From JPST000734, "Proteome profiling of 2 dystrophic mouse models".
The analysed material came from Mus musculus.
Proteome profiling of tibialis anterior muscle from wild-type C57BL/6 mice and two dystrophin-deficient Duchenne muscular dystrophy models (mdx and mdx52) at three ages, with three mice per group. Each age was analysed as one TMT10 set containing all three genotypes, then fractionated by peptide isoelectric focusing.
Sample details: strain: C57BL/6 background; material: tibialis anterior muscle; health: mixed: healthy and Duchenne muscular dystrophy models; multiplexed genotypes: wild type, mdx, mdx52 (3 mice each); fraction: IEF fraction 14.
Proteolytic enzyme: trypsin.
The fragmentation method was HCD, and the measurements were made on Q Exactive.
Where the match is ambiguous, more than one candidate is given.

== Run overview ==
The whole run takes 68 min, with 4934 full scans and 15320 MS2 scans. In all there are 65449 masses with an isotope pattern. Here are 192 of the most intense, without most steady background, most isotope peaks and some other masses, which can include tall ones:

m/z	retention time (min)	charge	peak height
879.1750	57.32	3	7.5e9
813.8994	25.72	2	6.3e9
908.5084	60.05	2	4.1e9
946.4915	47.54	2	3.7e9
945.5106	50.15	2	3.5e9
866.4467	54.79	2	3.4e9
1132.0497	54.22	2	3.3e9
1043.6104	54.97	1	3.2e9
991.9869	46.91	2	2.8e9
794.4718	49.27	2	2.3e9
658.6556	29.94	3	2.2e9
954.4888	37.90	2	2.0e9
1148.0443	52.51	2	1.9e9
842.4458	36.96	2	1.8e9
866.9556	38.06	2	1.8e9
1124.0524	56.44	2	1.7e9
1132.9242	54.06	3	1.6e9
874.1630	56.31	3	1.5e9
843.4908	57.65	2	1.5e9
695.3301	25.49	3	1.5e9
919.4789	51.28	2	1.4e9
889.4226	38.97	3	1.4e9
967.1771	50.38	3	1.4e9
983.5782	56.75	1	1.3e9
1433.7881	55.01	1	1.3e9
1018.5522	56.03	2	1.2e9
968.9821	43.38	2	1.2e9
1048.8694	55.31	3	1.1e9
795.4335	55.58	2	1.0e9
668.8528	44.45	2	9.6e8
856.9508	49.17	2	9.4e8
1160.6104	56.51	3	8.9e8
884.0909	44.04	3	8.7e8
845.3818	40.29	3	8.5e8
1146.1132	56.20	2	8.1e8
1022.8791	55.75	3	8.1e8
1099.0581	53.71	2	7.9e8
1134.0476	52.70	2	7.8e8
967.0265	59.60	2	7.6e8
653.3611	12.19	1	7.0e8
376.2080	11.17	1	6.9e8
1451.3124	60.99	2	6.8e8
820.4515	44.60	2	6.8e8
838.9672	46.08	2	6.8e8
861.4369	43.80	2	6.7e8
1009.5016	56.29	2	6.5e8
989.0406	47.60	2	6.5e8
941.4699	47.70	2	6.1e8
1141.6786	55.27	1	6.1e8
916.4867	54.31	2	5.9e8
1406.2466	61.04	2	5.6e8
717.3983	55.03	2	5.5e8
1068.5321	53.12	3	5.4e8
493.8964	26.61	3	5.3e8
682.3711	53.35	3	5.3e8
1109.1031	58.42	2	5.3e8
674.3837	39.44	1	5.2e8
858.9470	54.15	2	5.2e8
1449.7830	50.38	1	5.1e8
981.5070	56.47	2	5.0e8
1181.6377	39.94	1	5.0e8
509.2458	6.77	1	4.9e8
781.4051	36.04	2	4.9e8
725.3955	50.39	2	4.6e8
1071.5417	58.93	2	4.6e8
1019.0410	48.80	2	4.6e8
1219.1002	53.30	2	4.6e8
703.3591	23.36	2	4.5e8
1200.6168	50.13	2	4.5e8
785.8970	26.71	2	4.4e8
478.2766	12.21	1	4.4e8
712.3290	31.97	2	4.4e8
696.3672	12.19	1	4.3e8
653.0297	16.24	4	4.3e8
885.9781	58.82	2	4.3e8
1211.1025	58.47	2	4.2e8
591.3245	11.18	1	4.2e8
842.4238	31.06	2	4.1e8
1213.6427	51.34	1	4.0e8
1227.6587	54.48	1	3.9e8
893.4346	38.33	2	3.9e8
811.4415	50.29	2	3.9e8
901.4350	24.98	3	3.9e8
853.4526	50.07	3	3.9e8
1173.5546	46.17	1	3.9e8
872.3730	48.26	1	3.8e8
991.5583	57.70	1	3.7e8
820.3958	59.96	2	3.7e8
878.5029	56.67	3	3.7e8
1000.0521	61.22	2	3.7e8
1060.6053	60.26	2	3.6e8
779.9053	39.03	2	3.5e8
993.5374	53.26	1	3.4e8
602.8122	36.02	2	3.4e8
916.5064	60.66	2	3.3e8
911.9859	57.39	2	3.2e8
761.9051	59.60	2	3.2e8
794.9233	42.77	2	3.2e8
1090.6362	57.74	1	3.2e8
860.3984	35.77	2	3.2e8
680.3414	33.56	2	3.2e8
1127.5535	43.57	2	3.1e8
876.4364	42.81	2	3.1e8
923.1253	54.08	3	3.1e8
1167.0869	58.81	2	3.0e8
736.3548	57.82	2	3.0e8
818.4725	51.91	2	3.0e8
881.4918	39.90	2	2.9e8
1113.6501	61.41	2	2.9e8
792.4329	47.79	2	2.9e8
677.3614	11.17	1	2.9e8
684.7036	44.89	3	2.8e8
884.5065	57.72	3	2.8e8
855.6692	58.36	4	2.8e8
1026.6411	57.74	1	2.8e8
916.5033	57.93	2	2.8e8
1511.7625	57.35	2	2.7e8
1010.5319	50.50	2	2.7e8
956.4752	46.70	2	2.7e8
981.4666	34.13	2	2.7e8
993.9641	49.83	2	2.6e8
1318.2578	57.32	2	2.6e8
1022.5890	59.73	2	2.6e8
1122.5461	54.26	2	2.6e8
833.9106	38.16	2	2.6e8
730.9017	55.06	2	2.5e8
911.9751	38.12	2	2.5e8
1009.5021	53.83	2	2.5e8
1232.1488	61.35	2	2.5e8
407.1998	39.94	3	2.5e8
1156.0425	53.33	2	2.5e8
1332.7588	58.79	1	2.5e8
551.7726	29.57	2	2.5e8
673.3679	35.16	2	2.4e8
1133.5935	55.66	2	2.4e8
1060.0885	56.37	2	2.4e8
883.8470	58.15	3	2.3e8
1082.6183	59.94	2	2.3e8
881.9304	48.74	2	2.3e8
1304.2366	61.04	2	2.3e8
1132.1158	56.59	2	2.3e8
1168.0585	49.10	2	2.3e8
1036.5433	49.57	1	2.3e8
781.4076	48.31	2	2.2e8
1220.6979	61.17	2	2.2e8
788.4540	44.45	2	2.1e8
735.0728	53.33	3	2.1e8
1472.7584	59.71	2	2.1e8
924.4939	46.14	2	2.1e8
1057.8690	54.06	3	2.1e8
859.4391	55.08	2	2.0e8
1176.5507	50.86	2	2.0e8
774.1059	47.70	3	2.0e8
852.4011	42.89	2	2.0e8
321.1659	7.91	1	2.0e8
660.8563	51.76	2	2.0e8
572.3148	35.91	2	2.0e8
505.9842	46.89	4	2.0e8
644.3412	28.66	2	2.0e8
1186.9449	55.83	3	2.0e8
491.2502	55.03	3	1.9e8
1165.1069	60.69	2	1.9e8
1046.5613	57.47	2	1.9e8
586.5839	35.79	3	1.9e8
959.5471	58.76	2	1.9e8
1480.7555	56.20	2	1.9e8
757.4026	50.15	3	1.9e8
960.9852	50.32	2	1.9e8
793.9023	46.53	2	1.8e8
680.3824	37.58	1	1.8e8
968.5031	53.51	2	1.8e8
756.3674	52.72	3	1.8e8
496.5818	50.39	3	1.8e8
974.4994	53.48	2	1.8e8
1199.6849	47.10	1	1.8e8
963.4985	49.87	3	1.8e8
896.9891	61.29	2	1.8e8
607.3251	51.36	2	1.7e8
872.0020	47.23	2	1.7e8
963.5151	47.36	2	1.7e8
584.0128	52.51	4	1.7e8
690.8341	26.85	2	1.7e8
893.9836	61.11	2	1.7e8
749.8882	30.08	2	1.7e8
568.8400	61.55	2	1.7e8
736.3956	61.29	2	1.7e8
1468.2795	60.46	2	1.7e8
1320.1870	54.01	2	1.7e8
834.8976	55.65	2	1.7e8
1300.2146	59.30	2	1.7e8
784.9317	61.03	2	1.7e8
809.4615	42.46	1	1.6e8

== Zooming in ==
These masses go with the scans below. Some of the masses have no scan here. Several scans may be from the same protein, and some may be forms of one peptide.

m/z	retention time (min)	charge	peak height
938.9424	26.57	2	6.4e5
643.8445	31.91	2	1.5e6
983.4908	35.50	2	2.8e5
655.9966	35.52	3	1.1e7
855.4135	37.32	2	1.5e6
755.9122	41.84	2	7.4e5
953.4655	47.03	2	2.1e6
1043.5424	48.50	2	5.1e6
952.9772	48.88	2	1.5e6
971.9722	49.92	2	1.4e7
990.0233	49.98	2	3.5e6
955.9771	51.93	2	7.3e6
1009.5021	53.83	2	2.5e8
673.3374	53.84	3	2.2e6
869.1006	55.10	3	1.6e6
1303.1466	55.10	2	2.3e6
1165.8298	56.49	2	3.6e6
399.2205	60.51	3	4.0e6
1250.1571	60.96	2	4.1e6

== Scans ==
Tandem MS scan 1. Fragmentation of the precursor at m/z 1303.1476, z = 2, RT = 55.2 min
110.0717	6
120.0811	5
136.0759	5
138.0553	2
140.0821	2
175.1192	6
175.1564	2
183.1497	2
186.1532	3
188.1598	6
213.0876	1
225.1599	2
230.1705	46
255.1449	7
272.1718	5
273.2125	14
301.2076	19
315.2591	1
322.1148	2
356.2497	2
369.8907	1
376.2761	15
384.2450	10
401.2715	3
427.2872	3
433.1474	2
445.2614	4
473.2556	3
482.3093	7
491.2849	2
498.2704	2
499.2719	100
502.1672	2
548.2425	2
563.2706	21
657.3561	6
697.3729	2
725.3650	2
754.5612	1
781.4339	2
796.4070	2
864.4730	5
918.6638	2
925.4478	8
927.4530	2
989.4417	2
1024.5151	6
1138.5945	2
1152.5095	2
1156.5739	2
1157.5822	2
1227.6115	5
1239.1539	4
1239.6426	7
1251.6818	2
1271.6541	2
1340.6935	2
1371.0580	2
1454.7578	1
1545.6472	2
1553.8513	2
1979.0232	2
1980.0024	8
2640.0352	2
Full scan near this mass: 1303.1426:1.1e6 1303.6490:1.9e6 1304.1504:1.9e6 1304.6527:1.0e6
Best candidate: [TMT6plex]-AM[Oxidation]DPEAEVLLAYEM[Oxidation]NGQPLPR [90%]
Peak annotations: y1+ +R at 175.12, y2+ +P at 272.17, y4+ +PL at 482.31, y7+ +NGQ at 781.43, b1+ +[TMT6plex]-A at 301.21, b3+ +M[Oxidation]D at 563.27, b7+ at 989.44, y2-NH3+ at 255.14, y8-CH4SO+ at 864.47, y10-CH4SO+ at 1156.57, y11-CH4SO+ at 1227.61, y12-CH4SO+ at 1340.69, y18-CH4SO+ at 1979.02, b2-CH4SO+ at 384.25, b3-CH4SO+ at 499.27, b5-CH4SO+ at 725.37, b6-CH4SO+ at 796.41, b7-CH4SO+ at 925.45, b8-CH4SO+ at 1024.52, a1+ at 273.21, immonium Y at 136.08, intact tag at 230.17, y10-CH4SO+ 13C at 1157.58

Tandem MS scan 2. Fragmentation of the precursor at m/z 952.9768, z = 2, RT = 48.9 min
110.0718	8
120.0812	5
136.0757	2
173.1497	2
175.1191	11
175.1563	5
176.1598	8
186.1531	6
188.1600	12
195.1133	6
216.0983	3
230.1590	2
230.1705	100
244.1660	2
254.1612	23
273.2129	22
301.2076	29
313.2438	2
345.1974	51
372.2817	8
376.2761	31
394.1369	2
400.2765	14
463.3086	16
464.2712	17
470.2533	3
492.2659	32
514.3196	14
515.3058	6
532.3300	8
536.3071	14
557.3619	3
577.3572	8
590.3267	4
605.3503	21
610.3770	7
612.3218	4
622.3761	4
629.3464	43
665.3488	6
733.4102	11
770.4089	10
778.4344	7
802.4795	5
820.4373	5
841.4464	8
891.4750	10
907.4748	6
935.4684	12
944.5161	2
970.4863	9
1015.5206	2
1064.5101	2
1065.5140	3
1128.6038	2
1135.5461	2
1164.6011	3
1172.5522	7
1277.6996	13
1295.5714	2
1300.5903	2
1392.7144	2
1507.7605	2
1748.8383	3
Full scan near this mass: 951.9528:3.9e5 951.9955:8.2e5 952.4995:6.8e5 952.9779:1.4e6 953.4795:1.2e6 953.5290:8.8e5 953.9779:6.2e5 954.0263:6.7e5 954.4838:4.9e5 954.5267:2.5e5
Best candidate: [TMT6plex]-DFLQSDEAC[Carbamidomethyl]FSK[TMT6plex] [99%]
Peak annotations: y1+ +K[TMT6plex] at 376.28, y2+ +S at 463.31, y3+ +F at 610.38, y4+ +C[Carbamidomethyl] at 770.41, y5+ +A at 841.45, y6+ +E at 970.49, y8+ +SD at 1172.55, b1+ +[TMT6plex]-D at 345.20, b2+ +F at 492.27, b3+ +L at 605.35, b4+ +Q at 733.41, b5+ +S at 820.44, b6+ +D at 935.47, b7+ +E at 1064.51, b8+ +A at 1135.55, b9+ +C[Carbamidomethyl] at 1295.57, a2+ at 464.27, a3+ at 577.36, immonium F at 120.08, intact tag at 230.17, b7+ 13C at 1065.51
Another precursor seems to contribute: [TMT6plex]-AVNDLGTVEIEC[Carbamidomethyl]K[TMT6plex]/2 at m/z 953.52, with b2+ at 400.28, b3+ at 514.32, y2+ at 536.31, b4+ at 629.35, y3+ at 665.35, y4+ at 778.43, y5+ at 907.47, b9+ at 1128.60, y9+ at 1277.70

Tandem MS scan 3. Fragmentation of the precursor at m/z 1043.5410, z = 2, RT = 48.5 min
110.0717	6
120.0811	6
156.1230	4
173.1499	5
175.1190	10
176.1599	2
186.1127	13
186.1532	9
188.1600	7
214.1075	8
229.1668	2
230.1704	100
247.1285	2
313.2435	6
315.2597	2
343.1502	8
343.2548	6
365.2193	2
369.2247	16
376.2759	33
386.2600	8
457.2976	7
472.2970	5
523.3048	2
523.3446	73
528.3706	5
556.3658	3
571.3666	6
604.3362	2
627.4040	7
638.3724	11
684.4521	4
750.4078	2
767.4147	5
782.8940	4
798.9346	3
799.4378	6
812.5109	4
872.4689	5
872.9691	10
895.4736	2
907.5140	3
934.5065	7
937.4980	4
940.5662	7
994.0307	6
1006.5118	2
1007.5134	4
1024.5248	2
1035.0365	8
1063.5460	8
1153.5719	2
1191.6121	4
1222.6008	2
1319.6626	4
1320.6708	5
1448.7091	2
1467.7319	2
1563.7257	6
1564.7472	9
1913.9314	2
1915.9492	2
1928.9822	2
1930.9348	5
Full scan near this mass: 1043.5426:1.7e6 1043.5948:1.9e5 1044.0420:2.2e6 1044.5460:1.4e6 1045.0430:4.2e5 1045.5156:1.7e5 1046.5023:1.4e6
Best candidate: [TMT6plex]-IEFSK[Succinyl]EQQEDFK[TMT6plex] [90%]
Peak annotations: y1+ +K[TMT6plex] at 376.28, y2+ +F at 523.34, y3+ +D at 638.37, y4+ +E at 767.41, y5+ +Q at 895.47, b1+ +[TMT6plex]-I at 343.25, b2+ +E at 472.30, b5+ +FSK[Succinyl] at 934.51, b6+ +E at 1063.55, b7+ +Q at 1191.61, b8+ +Q at 1319.66, b9+ +E at 1448.71, b10+ +D at 1563.73, y6-NH3+ at 1006.51, a1+ at 315.26, parent-NH3++ at 1035.04, immonium F at 120.08, intact tag at 230.17, b8+ 13C at 1320.67

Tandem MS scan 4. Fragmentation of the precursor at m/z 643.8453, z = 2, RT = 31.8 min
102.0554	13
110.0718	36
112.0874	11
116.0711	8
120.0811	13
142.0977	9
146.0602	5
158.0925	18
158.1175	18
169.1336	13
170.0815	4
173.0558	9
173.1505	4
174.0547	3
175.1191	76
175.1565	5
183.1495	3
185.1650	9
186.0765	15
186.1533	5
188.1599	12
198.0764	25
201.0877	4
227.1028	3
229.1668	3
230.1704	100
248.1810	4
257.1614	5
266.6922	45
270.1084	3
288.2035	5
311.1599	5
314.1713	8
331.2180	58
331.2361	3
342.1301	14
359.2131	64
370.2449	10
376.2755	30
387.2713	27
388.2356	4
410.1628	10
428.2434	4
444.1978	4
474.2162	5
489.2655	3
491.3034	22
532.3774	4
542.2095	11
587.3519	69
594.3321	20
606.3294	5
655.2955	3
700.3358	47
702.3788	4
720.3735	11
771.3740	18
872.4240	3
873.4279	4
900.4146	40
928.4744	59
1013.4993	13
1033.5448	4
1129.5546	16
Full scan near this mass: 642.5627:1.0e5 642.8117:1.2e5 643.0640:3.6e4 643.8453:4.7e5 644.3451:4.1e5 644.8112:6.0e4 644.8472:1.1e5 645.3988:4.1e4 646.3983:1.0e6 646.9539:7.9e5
Best candidate: [TMT6plex]-EPEDAELVR [99%]
Peak annotations: y1+ +R at 175.12, y3+ +LV at 387.27, y5+ +AE at 587.35, y6+ +D at 702.38, y8+ +PE at 928.47, b1+ +[TMT6plex]-E at 359.21, b4+ +PED at 700.34, b5+ +A at 771.37, b6+ +E at 900.41, b7+ +L at 1013.50, y1-NH3+ at 158.09, y2-NH3+ at 257.16, y3-NH3+ at 370.24, a1+ at 331.22, a6+ at 872.42, internal AE at 201.09, internal PE at 227.10, internal AEL at 314.17, internal PED at 342.13, internal PEDAE at 542.21, internal PEDAEL at 655.30, immonium E at 102.06, immonium R-NH3 at 112.09, intact tag at 230.17, a6+ 13C at 873.43

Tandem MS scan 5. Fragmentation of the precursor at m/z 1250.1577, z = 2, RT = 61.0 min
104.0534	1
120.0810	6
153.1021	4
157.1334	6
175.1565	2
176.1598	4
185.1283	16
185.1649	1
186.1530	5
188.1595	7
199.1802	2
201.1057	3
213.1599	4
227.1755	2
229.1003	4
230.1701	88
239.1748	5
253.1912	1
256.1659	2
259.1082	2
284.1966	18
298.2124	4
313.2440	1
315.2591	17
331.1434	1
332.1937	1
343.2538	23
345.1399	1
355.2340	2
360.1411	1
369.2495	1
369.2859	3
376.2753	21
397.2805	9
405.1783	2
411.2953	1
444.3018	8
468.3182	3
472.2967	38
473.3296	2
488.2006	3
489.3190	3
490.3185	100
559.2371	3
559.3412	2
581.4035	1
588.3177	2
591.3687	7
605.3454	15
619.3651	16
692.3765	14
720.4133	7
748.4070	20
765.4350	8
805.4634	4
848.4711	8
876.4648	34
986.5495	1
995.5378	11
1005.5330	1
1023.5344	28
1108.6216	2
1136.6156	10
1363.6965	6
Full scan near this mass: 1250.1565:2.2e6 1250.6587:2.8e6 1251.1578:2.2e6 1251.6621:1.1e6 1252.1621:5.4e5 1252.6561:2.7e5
Best candidate: [TMT6plex]-IEFEQFLPMMQAISN[Deamidated]NK[TMT6plex] [99%]
Peak annotations: y1+ +K[TMT6plex] at 376.28, y2+ +N at 490.32, y3+ +N[Deamidated] at 605.35, y4+ +S at 692.38, y5+ +I at 805.46, y10+ at 1363.70, b1+ +[TMT6plex]-I at 343.25, b2+ +E at 472.30, b3+ +F at 619.37, b4+ +E at 748.41, b5+ +Q at 876.46, b6+ +F at 1023.53, b7+ +L at 1136.62, y3-NH3+ at 588.32, y7-H2O+ at 986.55, b6-H2O+ at 1005.53, a1+ at 315.26, a2+ at 444.30, a3+ at 591.37, a4+ at 720.41, a5+ at 848.47, a6+ at 995.54, a7+ at 1108.62, internal AI-CO at 157.13, internal AI at 185.13, internal PM-CO at 201.11, internal PM at 229.10, internal MQA at 331.14, internal PMM at 360.14, internal FEQ at 405.18, internal PMMQ at 488.20, internal PMMQA at 559.24, immonium M at 104.05, immonium F at 120.08, intact tag at 230.17

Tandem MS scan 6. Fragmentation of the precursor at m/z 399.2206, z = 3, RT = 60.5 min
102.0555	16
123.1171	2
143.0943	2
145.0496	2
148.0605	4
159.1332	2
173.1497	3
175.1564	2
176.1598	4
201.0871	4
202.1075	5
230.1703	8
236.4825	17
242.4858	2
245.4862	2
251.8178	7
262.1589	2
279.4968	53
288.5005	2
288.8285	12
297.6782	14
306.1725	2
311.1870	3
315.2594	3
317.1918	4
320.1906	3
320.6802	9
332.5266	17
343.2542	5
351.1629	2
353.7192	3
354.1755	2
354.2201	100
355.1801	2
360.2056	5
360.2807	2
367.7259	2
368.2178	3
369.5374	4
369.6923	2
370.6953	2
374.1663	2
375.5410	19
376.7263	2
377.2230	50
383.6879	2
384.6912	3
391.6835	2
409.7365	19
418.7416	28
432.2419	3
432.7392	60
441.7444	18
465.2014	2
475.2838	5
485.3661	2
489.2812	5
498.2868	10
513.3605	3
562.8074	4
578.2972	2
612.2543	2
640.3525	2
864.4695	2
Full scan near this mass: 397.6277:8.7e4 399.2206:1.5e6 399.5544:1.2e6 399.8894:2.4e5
Best candidate: [TMT6plex]-LGLALELEA plus a calcium ion in place of two protons (+37.947 Da), site not determined [40%]
Peak annotations: y5+ at 612.25, b1+ +[TMT6plex]-L at 343.25, b3+ +GL at 513.36, b6+ +ALE[Cation:Ca] at 864.47, y2-H2O+ at 201.09, a1+ at 315.26, a3+ at 485.37, immonium E at 102.06, intact tag at 230.17

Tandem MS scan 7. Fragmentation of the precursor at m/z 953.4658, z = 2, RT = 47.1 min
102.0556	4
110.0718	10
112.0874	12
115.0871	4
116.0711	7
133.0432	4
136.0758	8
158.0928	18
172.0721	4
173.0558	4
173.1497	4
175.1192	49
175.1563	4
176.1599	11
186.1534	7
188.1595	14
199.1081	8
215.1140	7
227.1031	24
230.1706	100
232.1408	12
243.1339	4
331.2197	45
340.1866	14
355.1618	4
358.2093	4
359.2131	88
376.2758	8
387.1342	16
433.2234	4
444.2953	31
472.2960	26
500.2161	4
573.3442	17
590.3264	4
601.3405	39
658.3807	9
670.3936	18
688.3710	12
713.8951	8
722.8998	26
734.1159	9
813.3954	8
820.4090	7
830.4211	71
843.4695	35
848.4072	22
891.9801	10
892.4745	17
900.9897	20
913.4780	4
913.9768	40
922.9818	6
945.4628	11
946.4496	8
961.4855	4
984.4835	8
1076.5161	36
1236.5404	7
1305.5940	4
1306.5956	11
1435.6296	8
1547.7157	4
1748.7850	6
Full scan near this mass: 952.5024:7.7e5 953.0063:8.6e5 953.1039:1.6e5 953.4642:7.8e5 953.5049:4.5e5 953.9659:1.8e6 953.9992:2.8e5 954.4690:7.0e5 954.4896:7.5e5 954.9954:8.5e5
Best candidate: [TMT6plex]-ELESC[Carbamidomethyl]IDC[Carbamidomethyl]PELVGR [99%]
Peak annotations: y1+ +R at 175.12, y2+ +G at 232.14, y4+ +LV at 444.30, y5+ +E at 573.34, y6+ +P at 670.39, y7+ +C[Carbamidomethyl] at 830.42, y8+ +D at 945.46, y11+ +SC[Carbamidomethyl]I at 1305.59, y13+ +LE at 1547.72, b1+ +[TMT6plex]-E at 359.21, b2+ +L at 472.30, b3+ +E at 601.34, b4+ +S at 688.37, b5+ +C[Carbamidomethyl] at 848.41, b6+ +I at 961.49, b7+ +D at 1076.52, b8+ +C[Carbamidomethyl] at 1236.54, y1-NH3+ at 158.09, y2-NH3+ at 215.11, y7-NH3+ at 813.40, a1+ at 331.22, a5+ at 820.41, internal PE-CO at 199.11, internal PE at 227.10, internal LE at 243.13, internal PEL at 340.19, internal C[Carbamidomethyl]PE at 387.13, internal C[Carbamidomethyl]PEL at 500.22, immonium E at 102.06, immonium R-NH3 at 112.09, immonium C(cam) at 133.04, intact tag at 230.17

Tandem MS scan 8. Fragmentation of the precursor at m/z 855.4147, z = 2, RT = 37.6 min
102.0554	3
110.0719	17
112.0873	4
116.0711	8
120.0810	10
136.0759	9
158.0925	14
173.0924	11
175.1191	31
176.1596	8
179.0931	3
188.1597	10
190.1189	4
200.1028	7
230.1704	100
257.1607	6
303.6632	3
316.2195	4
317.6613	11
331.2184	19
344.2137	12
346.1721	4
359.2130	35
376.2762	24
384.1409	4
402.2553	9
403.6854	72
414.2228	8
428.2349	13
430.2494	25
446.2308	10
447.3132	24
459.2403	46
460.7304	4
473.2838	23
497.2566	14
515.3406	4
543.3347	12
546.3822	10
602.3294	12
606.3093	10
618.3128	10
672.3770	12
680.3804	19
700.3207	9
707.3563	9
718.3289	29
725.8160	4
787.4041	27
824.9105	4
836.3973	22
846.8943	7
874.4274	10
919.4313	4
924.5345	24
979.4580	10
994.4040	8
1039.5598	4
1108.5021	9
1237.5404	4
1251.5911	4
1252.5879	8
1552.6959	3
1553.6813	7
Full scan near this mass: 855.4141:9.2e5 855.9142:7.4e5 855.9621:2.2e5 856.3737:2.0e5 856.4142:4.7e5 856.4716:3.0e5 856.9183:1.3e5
Best candidate: [TMT6plex]-NDFTEE[Methyl]EEAQVR [85%]
Peak annotations: y1+ +R at 175.12, y4+ +AQV at 473.28, y5+ +E at 602.33, y7+ +E[Methyl]E at 874.43, y10+ +FTE at 1251.59, b1+ +[TMT6plex]-N at 344.21, b2+ +D at 459.24, b3+ +F at 606.31, b4+ +T at 707.36, b5+ +E at 836.40, b6+ +E[Methyl] at 979.46, b7+ +E at 1108.50, b8+ +E at 1237.54, y1-NH3+ at 158.09, y2-NH3+ at 257.16, a1+ at 316.22, parent-NH3++ at 846.89, immonium E at 102.06, immonium R-NH3 at 112.09, immonium F at 120.08, intact tag at 230.17

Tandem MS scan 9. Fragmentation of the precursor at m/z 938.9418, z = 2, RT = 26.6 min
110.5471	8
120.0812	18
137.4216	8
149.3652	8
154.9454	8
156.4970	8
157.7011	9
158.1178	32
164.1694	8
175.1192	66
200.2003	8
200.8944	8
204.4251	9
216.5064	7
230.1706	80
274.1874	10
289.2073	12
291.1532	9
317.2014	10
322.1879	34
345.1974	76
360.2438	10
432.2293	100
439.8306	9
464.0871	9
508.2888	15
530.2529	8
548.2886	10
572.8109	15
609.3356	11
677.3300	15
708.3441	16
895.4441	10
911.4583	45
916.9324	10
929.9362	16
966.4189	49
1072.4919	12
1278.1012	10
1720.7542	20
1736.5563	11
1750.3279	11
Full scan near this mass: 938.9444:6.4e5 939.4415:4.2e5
Best candidate: [TMT6plex]-SDGSTSSDTTSNSFVR [90%]
Peak annotations: y1+ +R at 175.12, y2+ +V at 274.19, y4+ +SF at 508.29, y8+ at 911.46, b1+ +[TMT6plex]-S at 317.20, b2+ +D at 432.23, b5+ +GST at 677.33, b8+ +SSD at 966.42, a1+ at 289.21, parent-H2O++ at 929.94, immonium F at 120.08, intact tag at 230.17

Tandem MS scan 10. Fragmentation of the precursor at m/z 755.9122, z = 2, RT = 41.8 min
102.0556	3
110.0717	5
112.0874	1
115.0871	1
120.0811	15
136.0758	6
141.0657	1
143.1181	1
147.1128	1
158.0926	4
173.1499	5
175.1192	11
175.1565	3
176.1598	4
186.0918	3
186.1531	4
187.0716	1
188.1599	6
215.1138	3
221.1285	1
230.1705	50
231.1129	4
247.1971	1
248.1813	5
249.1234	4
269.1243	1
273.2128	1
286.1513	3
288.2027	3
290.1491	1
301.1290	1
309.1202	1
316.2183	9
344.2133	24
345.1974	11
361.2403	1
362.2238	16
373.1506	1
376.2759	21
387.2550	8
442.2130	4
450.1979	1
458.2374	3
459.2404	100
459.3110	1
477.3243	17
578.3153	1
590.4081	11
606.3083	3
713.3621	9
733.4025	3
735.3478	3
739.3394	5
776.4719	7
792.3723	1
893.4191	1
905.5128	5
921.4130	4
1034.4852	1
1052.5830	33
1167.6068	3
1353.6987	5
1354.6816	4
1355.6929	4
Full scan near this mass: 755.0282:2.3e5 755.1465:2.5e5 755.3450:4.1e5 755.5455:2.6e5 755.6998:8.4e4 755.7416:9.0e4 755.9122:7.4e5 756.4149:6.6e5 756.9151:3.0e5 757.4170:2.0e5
Best candidate: [TMT6plex]-NN[Deamidated]FEGEITK[TMT6plex] [99%]
Peak annotations: y1+ +K[TMT6plex] at 376.28, y2+ +T at 477.32, y3+ +I at 590.41, y5+ +GE at 776.47, y6+ +E at 905.51, y7+ +F at 1052.58, y8+ +N[Deamidated] at 1167.61, b1+ +[TMT6plex]-N at 344.21, b2+ +N[Deamidated] at 459.24, b3+ +F at 606.31, b4+ +E at 735.35, b5+ +G at 792.37, b6+ +E at 921.41, y2-H2O+ at 459.31, b2-NH3+ at 442.21, a1+ at 316.22, a3+ at 578.32, a6+ at 893.42, internal EG at 187.07, immonium E at 102.06, immonium F at 120.08, intact tag at 230.17

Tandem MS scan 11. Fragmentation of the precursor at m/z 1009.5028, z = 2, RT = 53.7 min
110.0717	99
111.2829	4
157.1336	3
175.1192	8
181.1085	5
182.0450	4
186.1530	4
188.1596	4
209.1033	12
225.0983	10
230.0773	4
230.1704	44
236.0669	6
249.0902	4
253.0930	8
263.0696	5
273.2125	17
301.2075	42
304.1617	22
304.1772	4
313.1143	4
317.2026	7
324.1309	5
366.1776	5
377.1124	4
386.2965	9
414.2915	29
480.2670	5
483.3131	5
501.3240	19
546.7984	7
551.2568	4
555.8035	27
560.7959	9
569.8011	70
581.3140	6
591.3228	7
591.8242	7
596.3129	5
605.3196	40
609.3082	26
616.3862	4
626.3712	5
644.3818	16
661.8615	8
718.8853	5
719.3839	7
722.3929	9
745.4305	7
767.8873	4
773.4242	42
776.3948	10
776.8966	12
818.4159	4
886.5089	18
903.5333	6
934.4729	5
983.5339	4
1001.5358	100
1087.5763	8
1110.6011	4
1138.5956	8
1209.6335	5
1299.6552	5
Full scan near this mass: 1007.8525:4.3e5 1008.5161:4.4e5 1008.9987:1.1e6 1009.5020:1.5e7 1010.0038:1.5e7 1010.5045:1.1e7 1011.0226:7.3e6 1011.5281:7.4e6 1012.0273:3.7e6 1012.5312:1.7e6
Best candidate: [TMT6plex]-AISE[Methyl]ELDHALNDM[Oxidation]TSI [90%]
Peak annotations: b1+ +[TMT6plex]-A at 301.21, b2+ +I at 414.29, b3+ +S at 501.32, b4+ +E[Methyl] at 644.38, b5+ +E at 773.42, b6+ +L at 886.51, b7+ +D at 1001.54, b8+ +H at 1138.60, b8++ at 569.80, b9+ +A at 1209.63, b9++ at 605.32, b10++ +L at 661.86, b11++ +N at 718.89, b12++ +D at 776.39, b3-H2O+ at 483.31, b4-H2O+ at 626.37, b7-H2O+ at 983.53, b8-H2O++ at 560.80, b9-H2O++ at 596.31, b12-NH3++ at 767.89, a1+ at 273.21, a2+ at 386.30, a4+ at 616.39, a5+ at 745.43, a8+ at 1110.60, internal HA-CO at 181.11, internal HA at 209.10, internal DH-CO at 225.10, internal ND at 230.08, internal M[Oxidation]T at 249.09, internal DH at 253.09, internal DM[Oxidation] at 263.07, internal DHA at 324.13, internal LDH at 366.18, internal NDM[Oxidation] at 377.11, immonium H at 110.07, intact tag at 230.17, b11++ 13C at 719.38, b12++ 13C at 776.90

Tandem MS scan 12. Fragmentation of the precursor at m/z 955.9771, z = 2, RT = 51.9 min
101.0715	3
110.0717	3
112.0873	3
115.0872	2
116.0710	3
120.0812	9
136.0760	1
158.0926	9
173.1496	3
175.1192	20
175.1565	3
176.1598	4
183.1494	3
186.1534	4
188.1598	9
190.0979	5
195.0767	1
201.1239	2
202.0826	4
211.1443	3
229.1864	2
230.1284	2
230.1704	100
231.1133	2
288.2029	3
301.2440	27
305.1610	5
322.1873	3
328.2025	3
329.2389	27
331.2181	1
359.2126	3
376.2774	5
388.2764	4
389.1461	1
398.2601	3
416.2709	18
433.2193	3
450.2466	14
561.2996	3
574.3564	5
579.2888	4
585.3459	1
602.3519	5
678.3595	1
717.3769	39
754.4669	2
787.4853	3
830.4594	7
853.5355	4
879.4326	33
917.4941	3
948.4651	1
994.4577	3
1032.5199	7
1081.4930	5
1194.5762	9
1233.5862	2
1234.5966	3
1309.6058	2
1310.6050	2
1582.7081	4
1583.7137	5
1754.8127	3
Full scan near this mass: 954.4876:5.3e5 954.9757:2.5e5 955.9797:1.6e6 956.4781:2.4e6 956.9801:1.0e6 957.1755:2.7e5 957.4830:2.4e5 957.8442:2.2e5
Best candidate: [TMT6plex]-VSWDISDSNVEQFR [99%]
Peak annotations: y1+ +R at 175.12, y2+ +F at 322.19, y3+ +Q at 450.25, y4+ +E at 579.29, y5+ +V at 678.36, y7+ +SN at 879.43, y8+ +D at 994.46, y9+ +S at 1081.49, y10+ +I at 1194.58, y11+ +D at 1309.61, y13+ +SW at 1582.71, b1+ +[TMT6plex]-V at 329.24, b2+ +S at 416.27, b3+ +W at 602.35, b4+ +D at 717.38, b5+ +I at 830.46, b6+ +S at 917.49, b7+ +D at 1032.52, b9+ +SN at 1233.59, y1-NH3+ at 158.09, y2-NH3+ at 305.16, y3-NH3+ at 433.22, b2-H2O+ at 398.26, a1+ at 301.24, a2+ at 388.28, a3+ at 574.36, internal IS at 201.12, internal SN at 202.08, internal SWD at 389.15, immonium Q at 101.07, immonium R-NH3 at 112.09, immonium F at 120.08, intact tag at 230.17, b9+ 13C at 1234.60, y11+ 13C at 1310.61, y13+ 13C at 1583.71

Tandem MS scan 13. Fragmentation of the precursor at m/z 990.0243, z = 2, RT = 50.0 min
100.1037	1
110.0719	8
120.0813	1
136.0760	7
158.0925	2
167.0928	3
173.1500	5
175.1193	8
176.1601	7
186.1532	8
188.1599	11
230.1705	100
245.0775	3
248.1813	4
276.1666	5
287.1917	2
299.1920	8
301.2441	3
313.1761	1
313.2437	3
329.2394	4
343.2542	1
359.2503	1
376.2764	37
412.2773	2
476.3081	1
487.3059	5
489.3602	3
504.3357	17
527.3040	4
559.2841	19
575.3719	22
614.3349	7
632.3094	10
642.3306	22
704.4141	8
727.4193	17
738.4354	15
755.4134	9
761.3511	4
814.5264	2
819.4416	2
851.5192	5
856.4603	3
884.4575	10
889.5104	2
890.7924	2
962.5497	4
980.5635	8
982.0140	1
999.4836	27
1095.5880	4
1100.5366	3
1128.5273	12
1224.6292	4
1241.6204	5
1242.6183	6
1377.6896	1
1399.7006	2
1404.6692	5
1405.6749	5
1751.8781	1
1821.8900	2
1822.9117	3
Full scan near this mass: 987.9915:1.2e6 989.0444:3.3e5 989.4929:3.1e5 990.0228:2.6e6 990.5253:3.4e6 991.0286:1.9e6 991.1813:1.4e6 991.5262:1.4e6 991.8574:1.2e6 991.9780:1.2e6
Best candidate: [TMT6plex]-S[Dehydrated]IDDLEDELYAQK[TMT6plex] [80%]; or [TMT6plex]-SID[Dehydrated]DLEDELYAQK[TMT6plex] [10%]
The site of the modification is ambiguous.
Peak annotations for the leading candidate: y1+ +K[TMT6plex] at 376.28, y2+ +Q at 504.34, y3+ +A at 575.37, y4+ +Y at 738.44, y5+ +L at 851.52, y6+ +E at 980.56, y7+ +D at 1095.59, y8+ +E at 1224.63, b1+ +[TMT6plex]-S[Dehydrated] at 299.19, b2+ +I at 412.28, b3+ +D at 527.30, b4+ +D at 642.33, b5+ +L at 755.41, b6+ +E at 884.46, b7+ +D at 999.48, b8+ +E at 1128.53, b9+ +L at 1241.62, b10+ +Y at 1404.67, y1-NH3+ at 359.25, y2-NH3+ at 487.31, y6-H2O+ at 962.55, a4+ at 614.33, a5+ at 727.42, a6+ at 856.46, a8+ at 1100.54, internal ED at 245.08, immonium Y at 136.08, intact tag at 230.17, b9+ 13C at 1242.62, b10+ 13C at 1405.67

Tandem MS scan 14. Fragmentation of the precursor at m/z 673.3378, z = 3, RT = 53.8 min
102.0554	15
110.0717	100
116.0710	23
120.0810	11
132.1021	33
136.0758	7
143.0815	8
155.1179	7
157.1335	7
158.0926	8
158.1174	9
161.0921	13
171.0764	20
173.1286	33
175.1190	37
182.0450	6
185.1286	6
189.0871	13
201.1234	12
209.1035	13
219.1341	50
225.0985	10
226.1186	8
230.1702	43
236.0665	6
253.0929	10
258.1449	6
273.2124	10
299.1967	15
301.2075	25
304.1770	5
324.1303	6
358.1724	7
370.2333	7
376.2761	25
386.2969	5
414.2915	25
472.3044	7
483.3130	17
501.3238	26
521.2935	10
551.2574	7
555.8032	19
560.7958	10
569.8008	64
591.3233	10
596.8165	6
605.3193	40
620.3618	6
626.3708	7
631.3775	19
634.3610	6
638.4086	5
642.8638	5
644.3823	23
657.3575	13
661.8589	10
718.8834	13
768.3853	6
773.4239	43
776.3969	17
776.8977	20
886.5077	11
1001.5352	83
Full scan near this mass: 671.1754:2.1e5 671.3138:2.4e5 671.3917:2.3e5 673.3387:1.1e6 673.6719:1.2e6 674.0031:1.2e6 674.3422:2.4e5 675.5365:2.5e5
The same neutral mass as scan 11, at another charge and at about the same time. Shared peaks include scan 11's b5+, b6+, b7+, b8++, b9++, b10++, b11++ and b12++.
Best candidate: [TMT6plex]-AISE[Methyl]ELDHALNDM[Oxidation]TSI [90%]
Peak annotations: y1+ +I at 132.10, y2+ +S at 219.13, b1+ +[TMT6plex]-A at 301.21, b2+ +I at 414.29, b3+ +S at 501.32, b4+ +E[Methyl] at 644.38, b5+ +E at 773.42, b6+ +L at 886.51, b7+ +D at 1001.54, b8++ +H at 569.80, b9++ +A at 605.32, b10++ +L at 661.86, b11++ +N at 718.88, b12++ +D at 776.40, y2-H2O+ at 201.12, b3-H2O+ at 483.31, b4-H2O+ at 626.37, b8-H2O++ at 560.80, a1+ at 273.21, a2+ at 386.30, internal AL-CO at 157.13, internal TS-CO at 161.09, internal TS-H2O at 171.08, internal AL at 185.13, internal TS at 189.09, internal HA at 209.10, internal DH-CO at 225.10, internal DH at 253.09, internal DHA at 324.13, immonium E at 102.06, immonium H at 110.07, intact tag at 230.17, b12++ 13C at 776.90

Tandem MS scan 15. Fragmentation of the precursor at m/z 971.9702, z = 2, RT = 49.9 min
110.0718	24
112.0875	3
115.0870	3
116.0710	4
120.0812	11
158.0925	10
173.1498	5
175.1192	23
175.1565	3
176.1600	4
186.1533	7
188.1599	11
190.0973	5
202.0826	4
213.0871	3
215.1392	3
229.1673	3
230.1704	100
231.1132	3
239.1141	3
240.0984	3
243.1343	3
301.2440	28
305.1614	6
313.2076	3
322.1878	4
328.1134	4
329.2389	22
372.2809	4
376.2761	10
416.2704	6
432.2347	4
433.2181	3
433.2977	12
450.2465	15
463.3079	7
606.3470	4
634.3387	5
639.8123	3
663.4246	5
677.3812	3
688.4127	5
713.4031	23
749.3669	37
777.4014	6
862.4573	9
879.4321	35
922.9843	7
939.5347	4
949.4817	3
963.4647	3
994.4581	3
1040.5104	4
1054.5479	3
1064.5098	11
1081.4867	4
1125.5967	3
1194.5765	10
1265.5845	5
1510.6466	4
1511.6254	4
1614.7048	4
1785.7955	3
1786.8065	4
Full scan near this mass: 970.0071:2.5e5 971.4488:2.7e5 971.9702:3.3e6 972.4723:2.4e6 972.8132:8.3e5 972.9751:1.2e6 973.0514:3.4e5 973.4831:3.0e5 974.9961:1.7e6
Against scan 12, this peptide measures about 31.99 Da heavier. The peaks in common include that scan's b2+, y1+, y2+, y3+, y7+, y8+, y9+ and y10+. Shifted by that mass: that scan's b3+ to 634.34, b4+ to 749.37, b5+ to 862.46, b6+ to 949.48, b7+ to 1064.51.
Best candidate: [TMT6plex]-VSW[Dioxidation]DISDSNVEQFR [90%]
Peak annotations: y1+ +R at 175.12, y2+ +F at 322.19, y3+ +Q at 450.25, y7+ at 879.43, y8+ +D at 994.46, y9+ +S at 1081.49, y10+ +I at 1194.58, y13+ +SW[Dioxidation]D at 1614.70, b1+ +[TMT6plex]-V at 329.24, b2+ +S at 416.27, b3+ +W[Dioxidation] at 634.34, b4+ +D at 749.37, b5+ +I at 862.46, b6+ +S at 949.48, b7+ +D at 1064.51, b9+ +SN at 1265.58, y1-NH3+ at 158.09, y2-NH3+ at 305.16, y3-H2O+ at 432.23, y3-NH3+ at 433.22, y12-NH3+ at 1510.65, a1+ at 301.24, a3+ at 606.35, parent-NH3++ at 963.46, internal SN at 202.08, immonium R-NH3 at 112.09, immonium F at 120.08, intact tag at 230.17

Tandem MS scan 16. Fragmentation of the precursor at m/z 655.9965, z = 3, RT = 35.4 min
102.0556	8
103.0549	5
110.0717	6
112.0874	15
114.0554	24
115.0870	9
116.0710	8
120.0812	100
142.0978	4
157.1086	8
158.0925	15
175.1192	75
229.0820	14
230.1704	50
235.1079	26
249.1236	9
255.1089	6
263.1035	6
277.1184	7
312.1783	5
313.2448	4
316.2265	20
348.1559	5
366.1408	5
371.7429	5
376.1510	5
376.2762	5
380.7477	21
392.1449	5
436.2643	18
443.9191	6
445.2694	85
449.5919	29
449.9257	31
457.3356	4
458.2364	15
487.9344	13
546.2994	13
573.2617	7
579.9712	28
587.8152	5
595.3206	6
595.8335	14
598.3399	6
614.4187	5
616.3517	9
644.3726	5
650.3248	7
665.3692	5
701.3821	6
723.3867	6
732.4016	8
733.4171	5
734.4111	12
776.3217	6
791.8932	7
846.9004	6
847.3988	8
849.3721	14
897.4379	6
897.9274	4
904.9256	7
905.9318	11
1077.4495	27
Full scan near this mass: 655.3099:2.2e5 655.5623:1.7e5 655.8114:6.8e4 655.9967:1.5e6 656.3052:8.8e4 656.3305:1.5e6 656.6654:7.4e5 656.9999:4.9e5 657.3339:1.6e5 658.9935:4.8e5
Best candidate: [Acetyl]-ADFEDRVSDEEK[TMT6plex]VR [99%]
Peak annotations: y1+ +R at 175.12, y3++ +K[TMT6plex]V at 316.23, y4++ +E at 380.75, y5++ +E at 445.27, y7++ +SD at 546.30, y8++ +V at 595.83, y12+++ at 579.97, b1+ +[Acetyl]-A at 114.06, b2+ +D at 229.08, b3+ +F at 376.15, b6+ +EDR at 776.32, b9+ +VSD at 1077.45, b12++ +EEK[TMT6plex] at 846.90, y1-H2O+ at 157.11, y1-NH3+ at 158.09, y3-NH3+ at 614.42, y4-H2O++ at 371.74, y5-H2O++ at 436.26, y9-NH3++ at 665.37, a3+ at 348.16, parent-NH3+++ at 650.32, internal DF-CO at 235.11, internal FE-CO at 249.12, internal DF at 263.10, internal FE at 277.12, internal DFE at 392.14, internal K[TMT6plex]V at 457.34, internal DRVS at 458.24, internal EEK[TMT6plex]-H2O at 598.34, internal EEK[TMT6plex] at 616.35, immonium E at 102.06, immonium R-NH3 at 112.09, immonium F at 120.08, intact tag at 230.17, b12++ 13C at 847.40

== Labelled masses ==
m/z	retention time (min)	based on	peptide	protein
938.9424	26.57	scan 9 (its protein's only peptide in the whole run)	[TMT6plex]-SDGSTSSDTTSNSFVR	Cacnb1 (or a close relative) (rests on one peptide)
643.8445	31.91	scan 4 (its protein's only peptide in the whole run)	[TMT6plex]-EPEDAELVR	Akap7 (rests on one peptide)
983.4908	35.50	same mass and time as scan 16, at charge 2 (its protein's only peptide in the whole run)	[Acetyl]-ADFEDRVSDEEK[TMT6plex]VR	Capza1 (rests on one peptide)
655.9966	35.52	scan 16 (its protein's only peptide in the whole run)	[Acetyl]-ADFEDRVSDEEK[TMT6plex]VR	Capza1 (rests on one peptide)
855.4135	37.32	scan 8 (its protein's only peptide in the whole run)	[TMT6plex]-NDFTEE[Methyl]EEAQVR	Skp1 (rests on one peptide)
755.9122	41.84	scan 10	[TMT6plex]-NN[Deamidated]FEGEITK[TMT6plex]	P4hb
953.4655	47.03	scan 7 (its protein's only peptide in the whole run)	[TMT6plex]-ELESC[Carbamidomethyl]IDC[Carbamidomethyl]PELVGR	Mcf2l (rests on one peptide)
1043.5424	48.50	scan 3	[TMT6plex]-IEFSK[Succinyl]EQQEDFK[TMT6plex]	Myl1
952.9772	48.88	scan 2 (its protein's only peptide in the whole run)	[TMT6plex]-DFLQSDEAC[Carbamidomethyl]FSK[TMT6plex]	Znf598 (rests on one peptide)
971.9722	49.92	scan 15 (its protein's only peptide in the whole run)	[TMT6plex]-VSW[Dioxidation]DISDSNVEQFR	Col14a1 (rests on one peptide)
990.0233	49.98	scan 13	[TMT6plex]-S[Dehydrated]IDDLEDELYAQK[TMT6plex] (site uncertain)	Tpm1
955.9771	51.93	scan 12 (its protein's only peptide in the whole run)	[TMT6plex]-VSWDISDSNVEQFR	Col14a1 (rests on one peptide)
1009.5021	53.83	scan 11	[TMT6plex]-AISE[Methyl]ELDHALNDM[Oxidation]TSI	Tpm1
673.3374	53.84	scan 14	[TMT6plex]-AISE[Methyl]ELDHALNDM[Oxidation]TSI	Tpm1
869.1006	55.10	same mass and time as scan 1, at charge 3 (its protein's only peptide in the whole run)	[TMT6plex]-AM[Oxidation]DPEAEVLLAYEM[Oxidation]NGQPLPR	Suox (rests on one peptide)
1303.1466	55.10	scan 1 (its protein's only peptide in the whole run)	[TMT6plex]-AM[Oxidation]DPEAEVLLAYEM[Oxidation]NGQPLPR	Suox (rests on one peptide)
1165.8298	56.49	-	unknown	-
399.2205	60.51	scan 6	[TMT6plex]-LGLALELEA + a calcium ion in place of two protons (+37.947 Da) (site open) (only a guess)	Vdac2, if the peptide is right
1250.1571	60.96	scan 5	[TMT6plex]-IEFEQFLPMMQAISN[Deamidated]NK[TMT6plex]	Myl1

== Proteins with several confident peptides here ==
- Scans 3 and 5: 2 peptides of Myosin light chain 1/3, skeletal muscle isoform (Myl1, P05977). These scans cover residues 39-50 and 102-118 of its 188 residues.
- Scans 11, 13 and 14: 2 peptides of Tropomyosin alpha-1 chain (Tpm1, P58771). These scans cover residues 252-264 and 269-284 of its 284 residues.